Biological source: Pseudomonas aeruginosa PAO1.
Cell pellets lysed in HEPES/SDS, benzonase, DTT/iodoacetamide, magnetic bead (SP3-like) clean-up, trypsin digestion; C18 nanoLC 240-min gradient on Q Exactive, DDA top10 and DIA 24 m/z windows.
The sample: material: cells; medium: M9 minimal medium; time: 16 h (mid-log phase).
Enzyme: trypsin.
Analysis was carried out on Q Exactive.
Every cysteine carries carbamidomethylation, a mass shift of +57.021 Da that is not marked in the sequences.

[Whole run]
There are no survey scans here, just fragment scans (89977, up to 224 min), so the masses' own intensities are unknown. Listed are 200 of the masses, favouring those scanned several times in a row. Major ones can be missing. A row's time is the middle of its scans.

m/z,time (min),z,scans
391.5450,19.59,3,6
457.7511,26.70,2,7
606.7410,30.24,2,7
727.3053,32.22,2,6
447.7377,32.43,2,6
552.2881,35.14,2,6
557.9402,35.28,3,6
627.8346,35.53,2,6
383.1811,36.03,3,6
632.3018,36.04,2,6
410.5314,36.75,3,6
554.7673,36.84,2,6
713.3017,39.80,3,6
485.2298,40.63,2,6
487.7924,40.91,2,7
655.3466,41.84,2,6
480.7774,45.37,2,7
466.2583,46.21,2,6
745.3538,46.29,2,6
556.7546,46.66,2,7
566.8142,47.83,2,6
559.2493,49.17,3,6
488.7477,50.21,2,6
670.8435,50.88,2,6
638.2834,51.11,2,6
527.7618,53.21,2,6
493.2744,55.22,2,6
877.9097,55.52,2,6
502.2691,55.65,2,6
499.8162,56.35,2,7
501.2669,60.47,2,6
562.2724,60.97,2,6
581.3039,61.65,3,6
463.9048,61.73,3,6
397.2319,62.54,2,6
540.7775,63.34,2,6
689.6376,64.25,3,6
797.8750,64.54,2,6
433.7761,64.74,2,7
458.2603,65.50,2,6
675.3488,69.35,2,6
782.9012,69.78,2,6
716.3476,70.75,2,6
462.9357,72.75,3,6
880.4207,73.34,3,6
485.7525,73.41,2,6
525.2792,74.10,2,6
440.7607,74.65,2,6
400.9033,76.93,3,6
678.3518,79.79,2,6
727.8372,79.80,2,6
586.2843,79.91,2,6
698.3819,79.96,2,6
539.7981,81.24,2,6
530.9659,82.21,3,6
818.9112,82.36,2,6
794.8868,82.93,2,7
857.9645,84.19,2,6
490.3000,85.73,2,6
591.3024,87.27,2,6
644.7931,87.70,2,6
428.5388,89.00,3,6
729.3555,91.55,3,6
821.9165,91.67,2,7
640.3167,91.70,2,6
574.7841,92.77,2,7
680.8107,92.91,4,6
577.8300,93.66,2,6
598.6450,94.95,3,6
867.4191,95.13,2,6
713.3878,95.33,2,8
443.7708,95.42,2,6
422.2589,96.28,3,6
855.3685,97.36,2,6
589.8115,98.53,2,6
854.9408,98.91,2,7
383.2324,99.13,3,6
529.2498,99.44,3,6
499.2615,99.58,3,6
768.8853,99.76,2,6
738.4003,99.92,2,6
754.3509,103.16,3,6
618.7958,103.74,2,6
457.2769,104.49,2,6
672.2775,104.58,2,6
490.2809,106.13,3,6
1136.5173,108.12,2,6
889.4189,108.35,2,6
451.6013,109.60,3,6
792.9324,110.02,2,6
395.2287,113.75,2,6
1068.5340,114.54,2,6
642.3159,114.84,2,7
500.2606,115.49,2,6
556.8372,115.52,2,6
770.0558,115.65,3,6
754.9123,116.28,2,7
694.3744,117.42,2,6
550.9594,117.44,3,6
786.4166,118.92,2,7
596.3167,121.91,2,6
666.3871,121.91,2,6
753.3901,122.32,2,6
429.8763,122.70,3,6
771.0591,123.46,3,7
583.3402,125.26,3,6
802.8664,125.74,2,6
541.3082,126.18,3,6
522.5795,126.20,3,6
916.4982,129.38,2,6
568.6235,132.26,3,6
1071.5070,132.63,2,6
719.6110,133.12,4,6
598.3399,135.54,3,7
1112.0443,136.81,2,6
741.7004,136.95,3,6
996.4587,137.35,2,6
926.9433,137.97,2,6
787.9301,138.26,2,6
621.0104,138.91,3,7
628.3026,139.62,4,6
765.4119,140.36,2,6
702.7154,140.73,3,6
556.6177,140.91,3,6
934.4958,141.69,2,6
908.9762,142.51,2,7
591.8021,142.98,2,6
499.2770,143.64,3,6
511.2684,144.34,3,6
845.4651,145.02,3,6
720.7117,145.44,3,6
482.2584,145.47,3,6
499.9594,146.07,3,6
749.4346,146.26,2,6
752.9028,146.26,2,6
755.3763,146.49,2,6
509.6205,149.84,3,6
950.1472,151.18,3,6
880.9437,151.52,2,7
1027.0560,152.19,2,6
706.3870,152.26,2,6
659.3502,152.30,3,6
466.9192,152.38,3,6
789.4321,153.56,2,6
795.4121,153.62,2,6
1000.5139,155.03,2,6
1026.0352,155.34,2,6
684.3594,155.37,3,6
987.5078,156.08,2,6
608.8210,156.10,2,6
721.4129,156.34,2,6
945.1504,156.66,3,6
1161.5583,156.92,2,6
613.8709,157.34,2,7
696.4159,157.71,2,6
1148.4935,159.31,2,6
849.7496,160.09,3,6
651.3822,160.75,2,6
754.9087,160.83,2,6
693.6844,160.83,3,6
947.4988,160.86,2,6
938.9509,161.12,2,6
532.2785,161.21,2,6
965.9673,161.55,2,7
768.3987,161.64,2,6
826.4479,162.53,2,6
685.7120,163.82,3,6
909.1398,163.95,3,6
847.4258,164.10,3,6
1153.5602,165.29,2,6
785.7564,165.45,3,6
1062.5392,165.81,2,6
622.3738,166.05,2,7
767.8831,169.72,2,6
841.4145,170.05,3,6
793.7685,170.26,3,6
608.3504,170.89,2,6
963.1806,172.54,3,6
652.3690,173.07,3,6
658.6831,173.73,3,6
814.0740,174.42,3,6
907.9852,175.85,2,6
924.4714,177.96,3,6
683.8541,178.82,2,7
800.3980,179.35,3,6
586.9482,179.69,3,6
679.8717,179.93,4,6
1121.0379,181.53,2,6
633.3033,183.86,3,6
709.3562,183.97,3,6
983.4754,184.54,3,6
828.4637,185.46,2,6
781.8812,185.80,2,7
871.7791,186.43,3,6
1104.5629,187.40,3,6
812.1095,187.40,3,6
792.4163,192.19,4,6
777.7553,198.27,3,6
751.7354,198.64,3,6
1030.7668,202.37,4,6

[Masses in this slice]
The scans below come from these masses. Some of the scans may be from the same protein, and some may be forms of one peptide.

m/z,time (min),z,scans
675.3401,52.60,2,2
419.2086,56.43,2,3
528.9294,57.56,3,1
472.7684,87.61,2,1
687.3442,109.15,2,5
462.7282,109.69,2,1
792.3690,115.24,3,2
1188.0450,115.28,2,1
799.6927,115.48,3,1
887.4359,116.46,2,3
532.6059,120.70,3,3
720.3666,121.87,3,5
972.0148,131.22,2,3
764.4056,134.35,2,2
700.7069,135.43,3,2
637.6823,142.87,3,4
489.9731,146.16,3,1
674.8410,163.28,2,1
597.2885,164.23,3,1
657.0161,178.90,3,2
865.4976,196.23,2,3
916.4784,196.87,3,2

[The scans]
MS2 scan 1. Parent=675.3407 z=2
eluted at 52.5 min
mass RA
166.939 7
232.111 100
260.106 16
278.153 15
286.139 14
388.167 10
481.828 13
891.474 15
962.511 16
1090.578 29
ID: CVQAQDTSTLVK
Match confidence: 90%
Alternatives: none close
Protein: Holliday junction branch migration complex subunit RuvA (ruvA, Q51425)
Labelled peaks:
m/z 232.111: a2
m/z 260.106: b2
m/z 388.167: b3
m/z 891.474: y8
m/z 962.511: y9
m/z 1090.578: y10

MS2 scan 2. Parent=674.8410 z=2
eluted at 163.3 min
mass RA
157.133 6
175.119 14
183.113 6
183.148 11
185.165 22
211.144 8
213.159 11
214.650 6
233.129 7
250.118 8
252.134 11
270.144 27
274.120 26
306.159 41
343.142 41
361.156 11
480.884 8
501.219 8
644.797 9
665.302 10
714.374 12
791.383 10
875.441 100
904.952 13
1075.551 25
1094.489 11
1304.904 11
ID: LCSIPLFPDMR
Match confidence: 99%
Alternatives: none close
Protein: UDP-4-amino-4-deoxy-L-arabinose--oxoglutarate aminotransferase (arnB, Q9HY65)
Labelled peaks:
m/z 175.119: y1
m/z 183.148: IP-CO internal
m/z 211.144: IP internal
m/z 274.120: b2
m/z 306.159: y2
m/z 343.142: b3-H2O
m/z 361.156: b3
m/z 665.302: y5
m/z 875.441: y7
m/z 1075.551: y9

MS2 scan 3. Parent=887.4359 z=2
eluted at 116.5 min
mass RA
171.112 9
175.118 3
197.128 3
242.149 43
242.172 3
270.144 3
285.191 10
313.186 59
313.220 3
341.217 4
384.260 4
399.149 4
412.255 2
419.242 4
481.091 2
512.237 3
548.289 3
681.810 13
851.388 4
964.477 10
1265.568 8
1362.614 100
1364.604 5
ID: AVAAVPGEDLSSEEMIR
Match confidence: 99%
Alternatives: none close
Protein: Holliday junction branch migration complex subunit RuvA (ruvA, Q51425)
Labelled peaks:
m/z 171.112: b2
m/z 175.118: y1
m/z 197.128: VP internal
m/z 242.149: b3
m/z 285.191: a4
m/z 313.186: b4
m/z 341.217: VAAV internal
m/z 384.260: a5
m/z 399.149: PGED internal
m/z 412.255: b5
m/z 419.242: y3
m/z 548.289: y4
m/z 681.810: y12(2+)
m/z 851.388: y7
m/z 964.477: y8
m/z 1265.568: y11
m/z 1362.614: y12

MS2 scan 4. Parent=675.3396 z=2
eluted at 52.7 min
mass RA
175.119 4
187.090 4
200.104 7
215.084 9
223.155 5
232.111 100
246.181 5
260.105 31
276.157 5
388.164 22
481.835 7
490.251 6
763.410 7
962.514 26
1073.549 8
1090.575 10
Same precursor as scan 1 and at about the same time. Recurring here: scan 1's b2, b3, y9 and y10.
ID: CVQAQDTSTLVK
Match confidence: 90%
Alternatives: none close
Protein: Holliday junction branch migration complex subunit RuvA (ruvA, Q51425)
Labelled peaks:
m/z 200.104: QA internal
m/z 232.111: a2
m/z 246.181: y2
m/z 260.105: b2
m/z 388.164: b3
m/z 763.410: y7
m/z 962.514: y9
m/z 1073.549: y10-NH3
m/z 1090.575: y10

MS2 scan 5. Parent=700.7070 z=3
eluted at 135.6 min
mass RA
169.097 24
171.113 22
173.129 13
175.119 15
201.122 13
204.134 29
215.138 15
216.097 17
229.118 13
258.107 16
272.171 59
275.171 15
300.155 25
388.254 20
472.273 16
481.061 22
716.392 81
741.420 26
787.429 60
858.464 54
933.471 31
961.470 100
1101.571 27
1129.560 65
ID: ASEVRPASYPALAAGAEALAGK
Match confidence: 90%
Alternatives: none close
Protein: Amidase domain-containing protein (PA4163, Q9HWL8)
Labelled peaks:
m/z 169.097: PA internal
m/z 201.122: EV-CO internal
m/z 204.134: y2
m/z 229.118: EV internal
m/z 258.107: GAE internal
m/z 275.171: y3
m/z 388.254: y4
m/z 716.392: y8
m/z 787.429: y9
m/z 858.464: y10
m/z 933.471: a9
m/z 961.470: b9
m/z 1101.571: a11
m/z 1129.560: b11

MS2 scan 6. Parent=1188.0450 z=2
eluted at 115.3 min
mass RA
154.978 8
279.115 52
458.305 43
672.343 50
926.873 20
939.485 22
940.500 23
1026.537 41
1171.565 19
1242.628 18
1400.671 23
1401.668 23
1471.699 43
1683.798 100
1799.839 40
ID: MFINADPDAGTSESPGIGGPTGQR
Match confidence: 90%
Alternatives: none close
Protein: Amidase domain-containing protein (PA4163, Q9HWL8)
Labelled peaks:
m/z 279.115: b2
m/z 672.343: y7
m/z 939.485: y10
m/z 1026.537: y11
m/z 1242.628: y13
m/z 1400.671: y15
m/z 1401.668: y15 M+1
m/z 1471.699: y16
m/z 1683.798: y18

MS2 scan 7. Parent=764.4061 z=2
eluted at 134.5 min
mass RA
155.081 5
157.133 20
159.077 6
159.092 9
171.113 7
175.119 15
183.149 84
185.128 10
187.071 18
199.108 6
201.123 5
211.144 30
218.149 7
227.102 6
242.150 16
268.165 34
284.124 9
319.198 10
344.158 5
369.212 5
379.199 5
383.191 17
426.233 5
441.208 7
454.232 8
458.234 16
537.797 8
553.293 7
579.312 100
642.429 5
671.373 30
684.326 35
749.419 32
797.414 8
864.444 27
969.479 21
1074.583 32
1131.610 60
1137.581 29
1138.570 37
ID: GEPLGPLDGIPYTAK
Match confidence: 99%
Alternatives: none close
Protein: Amidase domain-containing protein (PA4163, Q9HWL8)
Labelled peaks:
m/z 155.081: GP internal
m/z 159.077: a2
m/z 171.113: LG internal
m/z 183.149: PL-CO internal
m/z 187.071: b2
m/z 199.108: EP-CO internal
m/z 201.123: y2-NH3
m/z 211.144: PL internal
m/z 218.149: y2
m/z 227.102: EP internal
m/z 268.165: PLG internal
m/z 284.124: b3
m/z 319.198: y3
m/z 379.199: b4-H2O
m/z 383.191: GPLD internal
m/z 426.233: a5
m/z 454.232: b5
m/z 537.797: y10(2+)
m/z 579.312: y5
m/z 671.373: y13(2+)
m/z 749.419: y7
m/z 864.444: y8
m/z 1074.583: y10
m/z 1131.610: y11

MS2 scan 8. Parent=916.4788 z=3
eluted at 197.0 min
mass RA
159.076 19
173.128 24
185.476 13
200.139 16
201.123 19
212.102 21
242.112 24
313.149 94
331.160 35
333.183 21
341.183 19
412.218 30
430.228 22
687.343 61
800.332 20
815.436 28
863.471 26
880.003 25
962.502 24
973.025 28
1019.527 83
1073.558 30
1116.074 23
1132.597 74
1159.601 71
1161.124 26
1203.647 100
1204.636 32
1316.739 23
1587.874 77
ID: ASATVSSAEADAVSALIALGFKPQEASR
Match confidence: 90%
Alternatives: none close
Protein: Holliday junction branch migration complex subunit RuvA (ruvA, Q51425)
Labelled peaks:
m/z 159.076: b2
m/z 173.128: TV-CO internal
m/z 201.123: TV internal
m/z 212.102: b3-H2O
m/z 313.149: b4-H2O
m/z 331.160: b4
m/z 333.183: y3
m/z 412.218: b5-H2O
m/z 430.228: b5
m/z 687.343: y6
m/z 815.436: y7
m/z 962.502: y8
m/z 1019.527: y9
m/z 1116.074: y22(2+)
m/z 1132.597: y10
m/z 1159.601: y23(2+)
m/z 1203.647: y11
m/z 1316.739: y12
m/z 1587.874: y15

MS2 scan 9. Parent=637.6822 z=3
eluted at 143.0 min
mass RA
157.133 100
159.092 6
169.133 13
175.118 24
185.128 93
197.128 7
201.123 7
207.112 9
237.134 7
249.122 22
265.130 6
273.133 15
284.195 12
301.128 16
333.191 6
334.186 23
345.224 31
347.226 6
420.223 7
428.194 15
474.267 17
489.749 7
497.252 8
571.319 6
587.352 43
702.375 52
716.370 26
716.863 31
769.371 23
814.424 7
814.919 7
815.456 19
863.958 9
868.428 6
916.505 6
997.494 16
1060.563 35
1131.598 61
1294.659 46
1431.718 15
ID: AIVPVHYAGSTLDLEGLR
Match confidence: 99%
Alternatives: none close
Protein: UDP-4-amino-4-deoxy-L-arabinose--oxoglutarate aminotransferase (arnB, Q9HY65)
Labelled peaks:
m/z 157.133: a2
m/z 169.133: VP-CO internal
m/z 175.118: y1
m/z 185.128: b2
m/z 197.128: VP internal
m/z 237.134: VH internal
m/z 273.133: HY-CO internal
m/z 284.195: b3
m/z 301.128: HY internal
m/z 334.186: PVH internal
m/z 345.224: y3
m/z 474.267: y4
m/z 497.252: PVHY internal
m/z 587.352: y5
m/z 702.375: y6
m/z 716.370: y13(2+)
m/z 814.424: y15(2+)
m/z 814.919: y15(2+) M+1
m/z 815.456: y7
m/z 863.958: y16(2+)
m/z 916.505: y8
m/z 1060.563: y10
m/z 1131.598: y11
m/z 1294.659: y12
m/z 1431.718: y13

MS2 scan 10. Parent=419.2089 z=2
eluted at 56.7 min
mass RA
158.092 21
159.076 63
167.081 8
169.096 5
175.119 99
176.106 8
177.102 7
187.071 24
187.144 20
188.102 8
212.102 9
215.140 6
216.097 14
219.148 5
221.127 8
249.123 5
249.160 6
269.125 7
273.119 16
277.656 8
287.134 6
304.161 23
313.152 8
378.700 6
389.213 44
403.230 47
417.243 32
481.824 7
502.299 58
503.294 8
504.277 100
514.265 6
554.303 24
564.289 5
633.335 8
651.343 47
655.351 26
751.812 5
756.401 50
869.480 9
ID: DAFTVER
Match confidence: 99%
Alternatives: none close
Protein: Amidase domain-containing protein (PA4163, Q9HWL8)
Labelled peaks:
m/z 158.092: y1-NH3
m/z 159.076: a2
m/z 175.119: y1
m/z 187.071: b2
m/z 221.127: FT-CO internal
m/z 249.123: FT internal
m/z 287.134: y2-NH3
m/z 304.161: y2
m/z 403.230: y3
m/z 504.277: y4
m/z 633.335: y5-H2O
m/z 651.343: y5
Further peaks fit a co-eluting peptide: APNTLTTHLER, charge 3, m/z 418.23; its peaks: b2 169.096, y3 417.243, y4 554.303, y5 655.351, y6 756.401, y7 869.480

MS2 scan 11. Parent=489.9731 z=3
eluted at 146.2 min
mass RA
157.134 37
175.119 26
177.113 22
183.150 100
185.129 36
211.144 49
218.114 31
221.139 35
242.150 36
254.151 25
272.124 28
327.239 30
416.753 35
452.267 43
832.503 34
ID: LAGLPLAPLGLPAHK
Match confidence: 90%
Alternatives: none close
Protein: UDP-4-amino-4-deoxy-L-arabinose--oxoglutarate aminotransferase (arnB, Q9HY65)
Labelled peaks:
m/z 157.134: a2
m/z 185.129: b2
m/z 242.150: b3
m/z 416.753: y8(2+)
m/z 452.267: y4
m/z 832.503: y8

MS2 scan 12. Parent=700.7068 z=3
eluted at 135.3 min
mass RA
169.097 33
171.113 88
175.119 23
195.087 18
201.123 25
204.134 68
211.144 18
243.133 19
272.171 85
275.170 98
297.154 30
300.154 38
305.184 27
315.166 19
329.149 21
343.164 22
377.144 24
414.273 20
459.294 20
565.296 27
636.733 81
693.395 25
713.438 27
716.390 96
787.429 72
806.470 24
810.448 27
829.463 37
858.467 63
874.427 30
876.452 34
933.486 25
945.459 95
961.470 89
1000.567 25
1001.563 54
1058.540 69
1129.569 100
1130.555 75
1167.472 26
Same precursor as scan 5 and at about the same time. The peaks in common include scan 5's b9, b11, y2, y3, y8, y9 and y10.
ID: ASEVRPASYPALAAGAEALAGK
Match confidence: 90%
Alternatives: none close
Protein: Amidase domain-containing protein (PA4163, Q9HWL8)
Labelled peaks:
m/z 204.134: y2
m/z 275.170: y3
m/z 459.294: y5
m/z 565.296: b11(2+)
m/z 716.390: y8
m/z 787.429: y9
m/z 858.467: y10
m/z 961.470: b9
m/z 1058.540: b10
m/z 1129.569: b11

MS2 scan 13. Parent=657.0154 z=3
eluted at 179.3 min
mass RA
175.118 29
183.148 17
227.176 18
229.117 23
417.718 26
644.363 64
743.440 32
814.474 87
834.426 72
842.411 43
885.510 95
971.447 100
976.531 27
ID: SRPSIGEDEIAAVEQVLR
Match confidence: 90%
Alternatives: none close
Protein: UDP-4-amino-4-deoxy-L-arabinose--oxoglutarate aminotransferase (arnB, Q9HY65)
Labelled peaks:
m/z 175.118: y1
m/z 229.117: VE internal
m/z 644.363: y5
m/z 743.440: y6
m/z 814.474: y7
m/z 842.411: b8
m/z 885.510: y8
m/z 971.447: b9

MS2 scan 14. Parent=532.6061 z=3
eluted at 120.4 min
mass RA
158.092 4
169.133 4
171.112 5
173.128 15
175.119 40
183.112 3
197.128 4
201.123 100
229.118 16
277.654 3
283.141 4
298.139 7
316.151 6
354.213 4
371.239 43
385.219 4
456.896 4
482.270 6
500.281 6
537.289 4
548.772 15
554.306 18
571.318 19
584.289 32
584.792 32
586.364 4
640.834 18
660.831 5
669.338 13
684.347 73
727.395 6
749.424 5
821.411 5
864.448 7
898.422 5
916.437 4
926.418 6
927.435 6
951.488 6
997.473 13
ID: none found

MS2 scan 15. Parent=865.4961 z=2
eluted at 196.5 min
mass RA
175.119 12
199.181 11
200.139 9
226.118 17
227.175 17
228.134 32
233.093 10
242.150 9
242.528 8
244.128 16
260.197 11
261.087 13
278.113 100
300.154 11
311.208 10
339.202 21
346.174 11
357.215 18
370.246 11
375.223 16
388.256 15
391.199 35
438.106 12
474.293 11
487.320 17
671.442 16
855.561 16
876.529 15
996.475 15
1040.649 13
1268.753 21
ID: YNLADLNAALALVQLK
Match confidence: 99%
Alternatives: none close
Protein: UDP-4-amino-4-deoxy-L-arabinose--oxoglutarate aminotransferase (arnB, Q9HY65)
Labelled peaks:
m/z 200.139: NL-CO internal
m/z 228.134: NL internal
m/z 242.150: QL internal
m/z 260.197: y2
m/z 261.087: b2-NH3
m/z 278.113: b2
m/z 300.154: LAD internal
m/z 370.246: y3-H2O
m/z 388.256: y3
m/z 391.199: b3
m/z 487.320: y4
m/z 671.442: y6
m/z 855.561: y8
m/z 1040.649: y10
m/z 1268.753: y12
Further peaks fit a co-eluting peptide: AATILQQQLAAFVDLK, charge 2, m/z 865.50; its peaks: b3 244.128, b4 357.215, y3 375.223, y4 474.293

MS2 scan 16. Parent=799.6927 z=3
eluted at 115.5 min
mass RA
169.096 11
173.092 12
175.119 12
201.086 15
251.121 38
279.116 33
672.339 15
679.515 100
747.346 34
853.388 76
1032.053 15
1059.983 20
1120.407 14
ID: MFINADPDAGTSESPGIGGPTGQR with a sodium ion in place of a proton (+21.982 Da) (unlocalised)
Match confidence: 40%
Alternatives: none close
Protein: Amidase domain-containing protein (PA4163, Q9HWL8), if the peptide is right
Labelled peaks:
m/z 175.119: y1
m/z 251.121: a2
m/z 279.116: b2
m/z 672.339: y7
m/z 747.346: y16(2+)
m/z 853.388: y18(2+)
m/z 1059.983: y22(2+)

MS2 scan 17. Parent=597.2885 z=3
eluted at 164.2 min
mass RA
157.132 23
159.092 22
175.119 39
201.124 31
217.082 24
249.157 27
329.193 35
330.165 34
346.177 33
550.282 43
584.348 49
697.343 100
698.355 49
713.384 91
ID: DTLMCSAQAVEAAIGPR
Match confidence: 90%
Alternatives: none close
Protein: UDP-4-amino-4-deoxy-L-arabinose--oxoglutarate aminotransferase (arnB, Q9HY65)
Labelled peaks:
m/z 175.119: y1
m/z 217.082: b2
m/z 329.193: y3
m/z 330.165: b3
m/z 346.177: TLM internal
m/z 584.348: y6
m/z 713.384: y7

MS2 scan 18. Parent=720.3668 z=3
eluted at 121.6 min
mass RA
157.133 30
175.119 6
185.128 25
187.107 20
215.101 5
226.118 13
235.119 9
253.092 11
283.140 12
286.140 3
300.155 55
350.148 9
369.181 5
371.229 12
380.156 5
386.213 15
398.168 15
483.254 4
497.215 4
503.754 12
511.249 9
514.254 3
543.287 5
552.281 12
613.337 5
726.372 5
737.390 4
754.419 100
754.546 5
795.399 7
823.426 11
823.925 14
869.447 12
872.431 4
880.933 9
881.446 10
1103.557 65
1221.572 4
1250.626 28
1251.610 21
ID: LADVDGPQIFPHDPGTLPNR
Match confidence: 99%
Alternatives: none close
Protein: Amidase domain-containing protein (PA4163, Q9HWL8)
Labelled peaks:
m/z 157.133: a2
m/z 175.119: y1
m/z 185.128: b2
m/z 187.107: DV-CO internal
m/z 215.101: DV internal
m/z 226.118: PQ internal
m/z 235.119: PH internal
m/z 253.092: HD internal
m/z 283.140: GPQ internal
m/z 286.140: ADV internal
m/z 300.155: b3
m/z 350.148: PHD internal
m/z 386.213: y3
m/z 398.168: DGPQ internal
m/z 497.215: FPHD internal
m/z 503.754: y9(2+)
m/z 514.254: b5
m/z 552.281: y10(2+)
m/z 737.390: y7-NH3
m/z 754.419: y7
m/z 823.426: y15(2+)
m/z 823.925: y15(2+) M+1
m/z 869.447: y8
m/z 872.431: y16-NH3(2+)
m/z 880.933: y16(2+)
m/z 1103.557: y10
m/z 1250.626: y11

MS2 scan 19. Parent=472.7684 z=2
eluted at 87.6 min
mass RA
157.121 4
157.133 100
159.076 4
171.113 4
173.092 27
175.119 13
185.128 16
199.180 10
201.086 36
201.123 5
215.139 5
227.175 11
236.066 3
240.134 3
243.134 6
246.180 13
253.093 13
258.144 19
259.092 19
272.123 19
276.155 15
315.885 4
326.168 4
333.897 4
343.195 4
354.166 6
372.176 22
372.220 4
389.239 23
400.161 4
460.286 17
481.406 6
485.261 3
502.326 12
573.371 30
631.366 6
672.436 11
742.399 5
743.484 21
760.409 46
ID: AIEEILEK
Match confidence: 99%
Alternatives: none close
Protein: UDP-4-amino-4-deoxy-L-arabinose--oxoglutarate aminotransferase (arnB, Q9HY65)
Labelled peaks:
m/z 157.133: a2
m/z 185.128: b2
m/z 199.180: IL-CO internal
m/z 215.139: IE-CO internal
m/z 227.175: IL internal
m/z 243.134: IE internal
m/z 258.144: y2-H2O
m/z 259.092: EE internal
m/z 276.155: y2
m/z 354.166: IEE-H2O internal
m/z 372.176: IEE internal
m/z 389.239: y3
m/z 485.261: IEEI internal
m/z 502.326: y4
m/z 631.366: y5
m/z 742.399: y6-H2O
m/z 760.409: y6

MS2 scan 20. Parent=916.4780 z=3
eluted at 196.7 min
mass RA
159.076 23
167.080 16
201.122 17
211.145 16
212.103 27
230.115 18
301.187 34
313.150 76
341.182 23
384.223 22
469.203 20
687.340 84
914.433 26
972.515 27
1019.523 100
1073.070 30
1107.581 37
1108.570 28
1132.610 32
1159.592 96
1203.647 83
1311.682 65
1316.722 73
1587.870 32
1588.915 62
Same precursor as scan 8 and at about the same time. Shared peaks include that scan's b2, y6, y9, y10, y11, y12, y15 and y23(2+).
ID: ASATVSSAEADAVSALIALGFKPQEASR
Match confidence: 90%
Alternatives: none close
Protein: Holliday junction branch migration complex subunit RuvA (ruvA, Q51425)
Labelled peaks:
m/z 159.076: b2
m/z 201.122: TV internal
m/z 212.103: b3-H2O
m/z 230.115: b3
m/z 313.150: b4-H2O
m/z 687.340: y6
m/z 972.515: y19(2+)
m/z 1019.523: y9
m/z 1107.581: y22-NH3(2+)
m/z 1132.610: y10
m/z 1159.592: y23(2+)
m/z 1203.647: y11
m/z 1316.722: y12
m/z 1587.870: y15

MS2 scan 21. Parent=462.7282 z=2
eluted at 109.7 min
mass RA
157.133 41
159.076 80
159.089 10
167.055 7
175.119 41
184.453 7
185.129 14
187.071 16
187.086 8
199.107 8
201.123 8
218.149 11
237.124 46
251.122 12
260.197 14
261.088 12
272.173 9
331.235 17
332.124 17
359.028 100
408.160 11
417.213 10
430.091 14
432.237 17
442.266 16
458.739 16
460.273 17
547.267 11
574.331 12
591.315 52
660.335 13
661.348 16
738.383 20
ID: DAFMEALK
Match confidence: 99%
Alternatives: none close
Protein: UDP-4-amino-4-deoxy-L-arabinose--oxoglutarate aminotransferase (arnB, Q9HY65)
Labelled peaks:
m/z 159.076: a2
m/z 187.071: b2
m/z 260.197: y2
m/z 331.235: y3
m/z 332.124: MEA internal
m/z 408.160: FME internal
m/z 442.266: y4-H2O
m/z 460.273: y4
m/z 591.315: y5
m/z 738.383: y6

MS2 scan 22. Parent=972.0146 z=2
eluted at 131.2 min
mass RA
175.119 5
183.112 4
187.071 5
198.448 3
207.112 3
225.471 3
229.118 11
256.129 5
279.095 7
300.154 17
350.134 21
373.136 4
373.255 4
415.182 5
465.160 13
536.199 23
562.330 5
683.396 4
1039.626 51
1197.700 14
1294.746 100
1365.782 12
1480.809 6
ID: IDAYDAPGTPTALNAVVVR
Match confidence: 99%
Alternatives: none close
Protein: Amidase domain-containing protein (PA4163, Q9HWL8)
Labelled peaks:
m/z 175.119: y1
m/z 187.071: DA internal
m/z 229.118: b2
m/z 256.129: PGT internal
m/z 279.095: YD internal
m/z 300.154: b3
m/z 350.134: DAY internal
m/z 373.255: y3
m/z 465.160: DAYD internal
m/z 562.330: y11-NH3(2+)
m/z 683.396: y14(2+)
m/z 1039.626: y10
m/z 1197.700: y12
m/z 1294.746: y13
m/z 1365.782: y14
m/z 1480.809: y15

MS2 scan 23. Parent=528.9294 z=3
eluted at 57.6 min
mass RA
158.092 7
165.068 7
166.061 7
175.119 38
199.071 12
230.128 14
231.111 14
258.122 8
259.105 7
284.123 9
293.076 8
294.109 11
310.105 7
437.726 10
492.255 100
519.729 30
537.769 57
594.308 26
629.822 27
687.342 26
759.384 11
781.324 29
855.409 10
ID: NPDALAEAQASDARR
Match confidence: 90%
Alternatives: none close
Protein: Amidase domain-containing protein (PA4163, Q9HWL8)
Labelled peaks:
m/z 158.092: y1-NH3
m/z 175.119: y1
m/z 284.123: PDA internal
m/z 310.105: b3-NH3
m/z 437.726: y8(2+)
m/z 537.769: y10(2+)
m/z 594.308: y11(2+)
m/z 629.822: y12(2+)
m/z 687.342: y13(2+)

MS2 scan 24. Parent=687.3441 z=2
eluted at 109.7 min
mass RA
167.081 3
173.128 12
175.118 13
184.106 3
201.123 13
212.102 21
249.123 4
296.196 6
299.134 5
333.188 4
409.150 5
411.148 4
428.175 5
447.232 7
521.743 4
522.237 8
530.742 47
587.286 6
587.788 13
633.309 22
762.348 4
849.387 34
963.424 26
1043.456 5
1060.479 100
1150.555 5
ID: LSLPNSEWNSAR
Match confidence: 99%
Alternatives: none close
Protein: UDP-4-amino-4-deoxy-L-arabinose--oxoglutarate aminotransferase (arnB, Q9HY65)
Labelled peaks:
m/z 173.128: a2
m/z 175.118: y1
m/z 184.106: PN-CO internal
m/z 201.123: b2
m/z 212.102: PN internal
m/z 296.196: b3-H2O
m/z 299.134: PNS internal
m/z 333.188: y3
m/z 428.175: PNSE internal
m/z 447.232: y4
m/z 521.743: y9-H2O(2+)
m/z 530.742: y9(2+)
m/z 587.286: y10(2+)
m/z 633.309: y5
m/z 762.348: y6
m/z 849.387: y7
m/z 963.424: y8
m/z 1043.456: y9-NH3
m/z 1060.479: y9

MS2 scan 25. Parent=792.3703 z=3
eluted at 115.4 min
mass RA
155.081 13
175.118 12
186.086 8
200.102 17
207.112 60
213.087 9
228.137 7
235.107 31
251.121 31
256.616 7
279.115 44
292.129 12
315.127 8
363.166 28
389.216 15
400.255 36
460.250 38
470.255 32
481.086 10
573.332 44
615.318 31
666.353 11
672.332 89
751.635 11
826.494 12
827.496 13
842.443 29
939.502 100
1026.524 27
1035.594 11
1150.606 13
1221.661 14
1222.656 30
Same neutral mass as scan 6, at another charge and at about the same time. The peaks in common include that scan's b2, y7, y10 and y11.
ID: MFINADPDAGTSESPGIGGPTGQR
Match confidence: 90%
Alternatives: none close
Protein: Amidase domain-containing protein (PA4163, Q9HWL8)
Labelled peaks:
m/z 155.081: PG internal
m/z 175.118: y1
m/z 186.086: NA internal
m/z 213.087: DP internal
m/z 251.121: a2
m/z 279.115: b2
m/z 470.255: y10(2+)
m/z 615.318: y6
m/z 672.332: y7
m/z 842.443: y9
m/z 939.502: y10
m/z 1026.524: y11
Further peaks fit a co-eluting peptide: AYQADSYLVLANQK, charge 2, m/z 792.40; its peaks: b2 235.107, b3 363.166, y4 460.250, y5 573.332, y10 1150.606

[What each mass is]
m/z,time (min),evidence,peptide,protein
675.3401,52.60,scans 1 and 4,CVQAQDTSTLVK,ruvA
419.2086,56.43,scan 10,DAFTVER,Amidase domain-containing protein (Q9HWL8)
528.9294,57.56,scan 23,NPDALAEAQASDARR,Amidase domain-containing protein (Q9HWL8)
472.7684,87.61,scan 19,AIEEILEK,arnB
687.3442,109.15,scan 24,LSLPNSEWNSAR,arnB
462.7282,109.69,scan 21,DAFMEALK,arnB
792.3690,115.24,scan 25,MFINADPDAGTSESPGIGGPTGQR,Amidase domain-containing protein (Q9HWL8)
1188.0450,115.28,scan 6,MFINADPDAGTSESPGIGGPTGQR,Amidase domain-containing protein (Q9HWL8)
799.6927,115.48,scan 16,"MFINADPDAGTSESPGIGGPTGQR plus a sodium ion in place of a proton (+21.982 Da), site not determined (only a guess)","Amidase domain-containing protein (Q9HWL8), if the peptide is right"
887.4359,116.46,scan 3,AVAAVPGEDLSSEEMIR,ruvA
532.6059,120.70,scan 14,unlabelled,-
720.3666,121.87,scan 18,LADVDGPQIFPHDPGTLPNR,Amidase domain-containing protein (Q9HWL8)
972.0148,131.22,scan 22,IDAYDAPGTPTALNAVVVR,Amidase domain-containing protein (Q9HWL8)
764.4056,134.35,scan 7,GEPLGPLDGIPYTAK,Amidase domain-containing protein (Q9HWL8)
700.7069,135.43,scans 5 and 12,ASEVRPASYPALAAGAEALAGK,Amidase domain-containing protein (Q9HWL8)
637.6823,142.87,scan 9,AIVPVHYAGSTLDLEGLR,arnB
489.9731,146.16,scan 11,LAGLPLAPLGLPAHK,arnB
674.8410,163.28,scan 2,LCSIPLFPDMR,arnB
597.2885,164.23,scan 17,DTLMCSAQAVEAAIGPR,arnB
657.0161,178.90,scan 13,SRPSIGEDEIAAVEQVLR,arnB
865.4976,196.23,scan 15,YNLADLNAALALVQLK,arnB
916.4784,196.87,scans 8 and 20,ASATVSSAEADAVSALIALGFKPQEASR,ruvA

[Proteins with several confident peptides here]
- Scans 1, 3, 4, 8 and 20: 3 peptides of Holliday junction branch migration complex subunit RuvA (ruvA, Q51425). These scans cover residues 101-112 and 150-194 of its 201 residues.
- Scans 2, 9, 11, 13, 15, 17, 19, 21 and 24: 9 peptides of UDP-4-amino-4-deoxy-L-arabinose--oxoglutarate aminotransferase (arnB, Q9HY65). These scans cover residues 9-26, 106-122, 125-142, 237-252, 272-286, 308-315, 341-363 and 373-380 of its 382 residues.
- Scans 5, 6, 7, 10, 12, 18, 22, 23 and 25: 7 peptides of Amidase domain-containing protein (PA4163, Q9HWL8). These scans cover residues 34-67, 70-84, 109-115, 261-282, 289-312 and 396-415 of its 569 residues. Scan 16 may belong here too.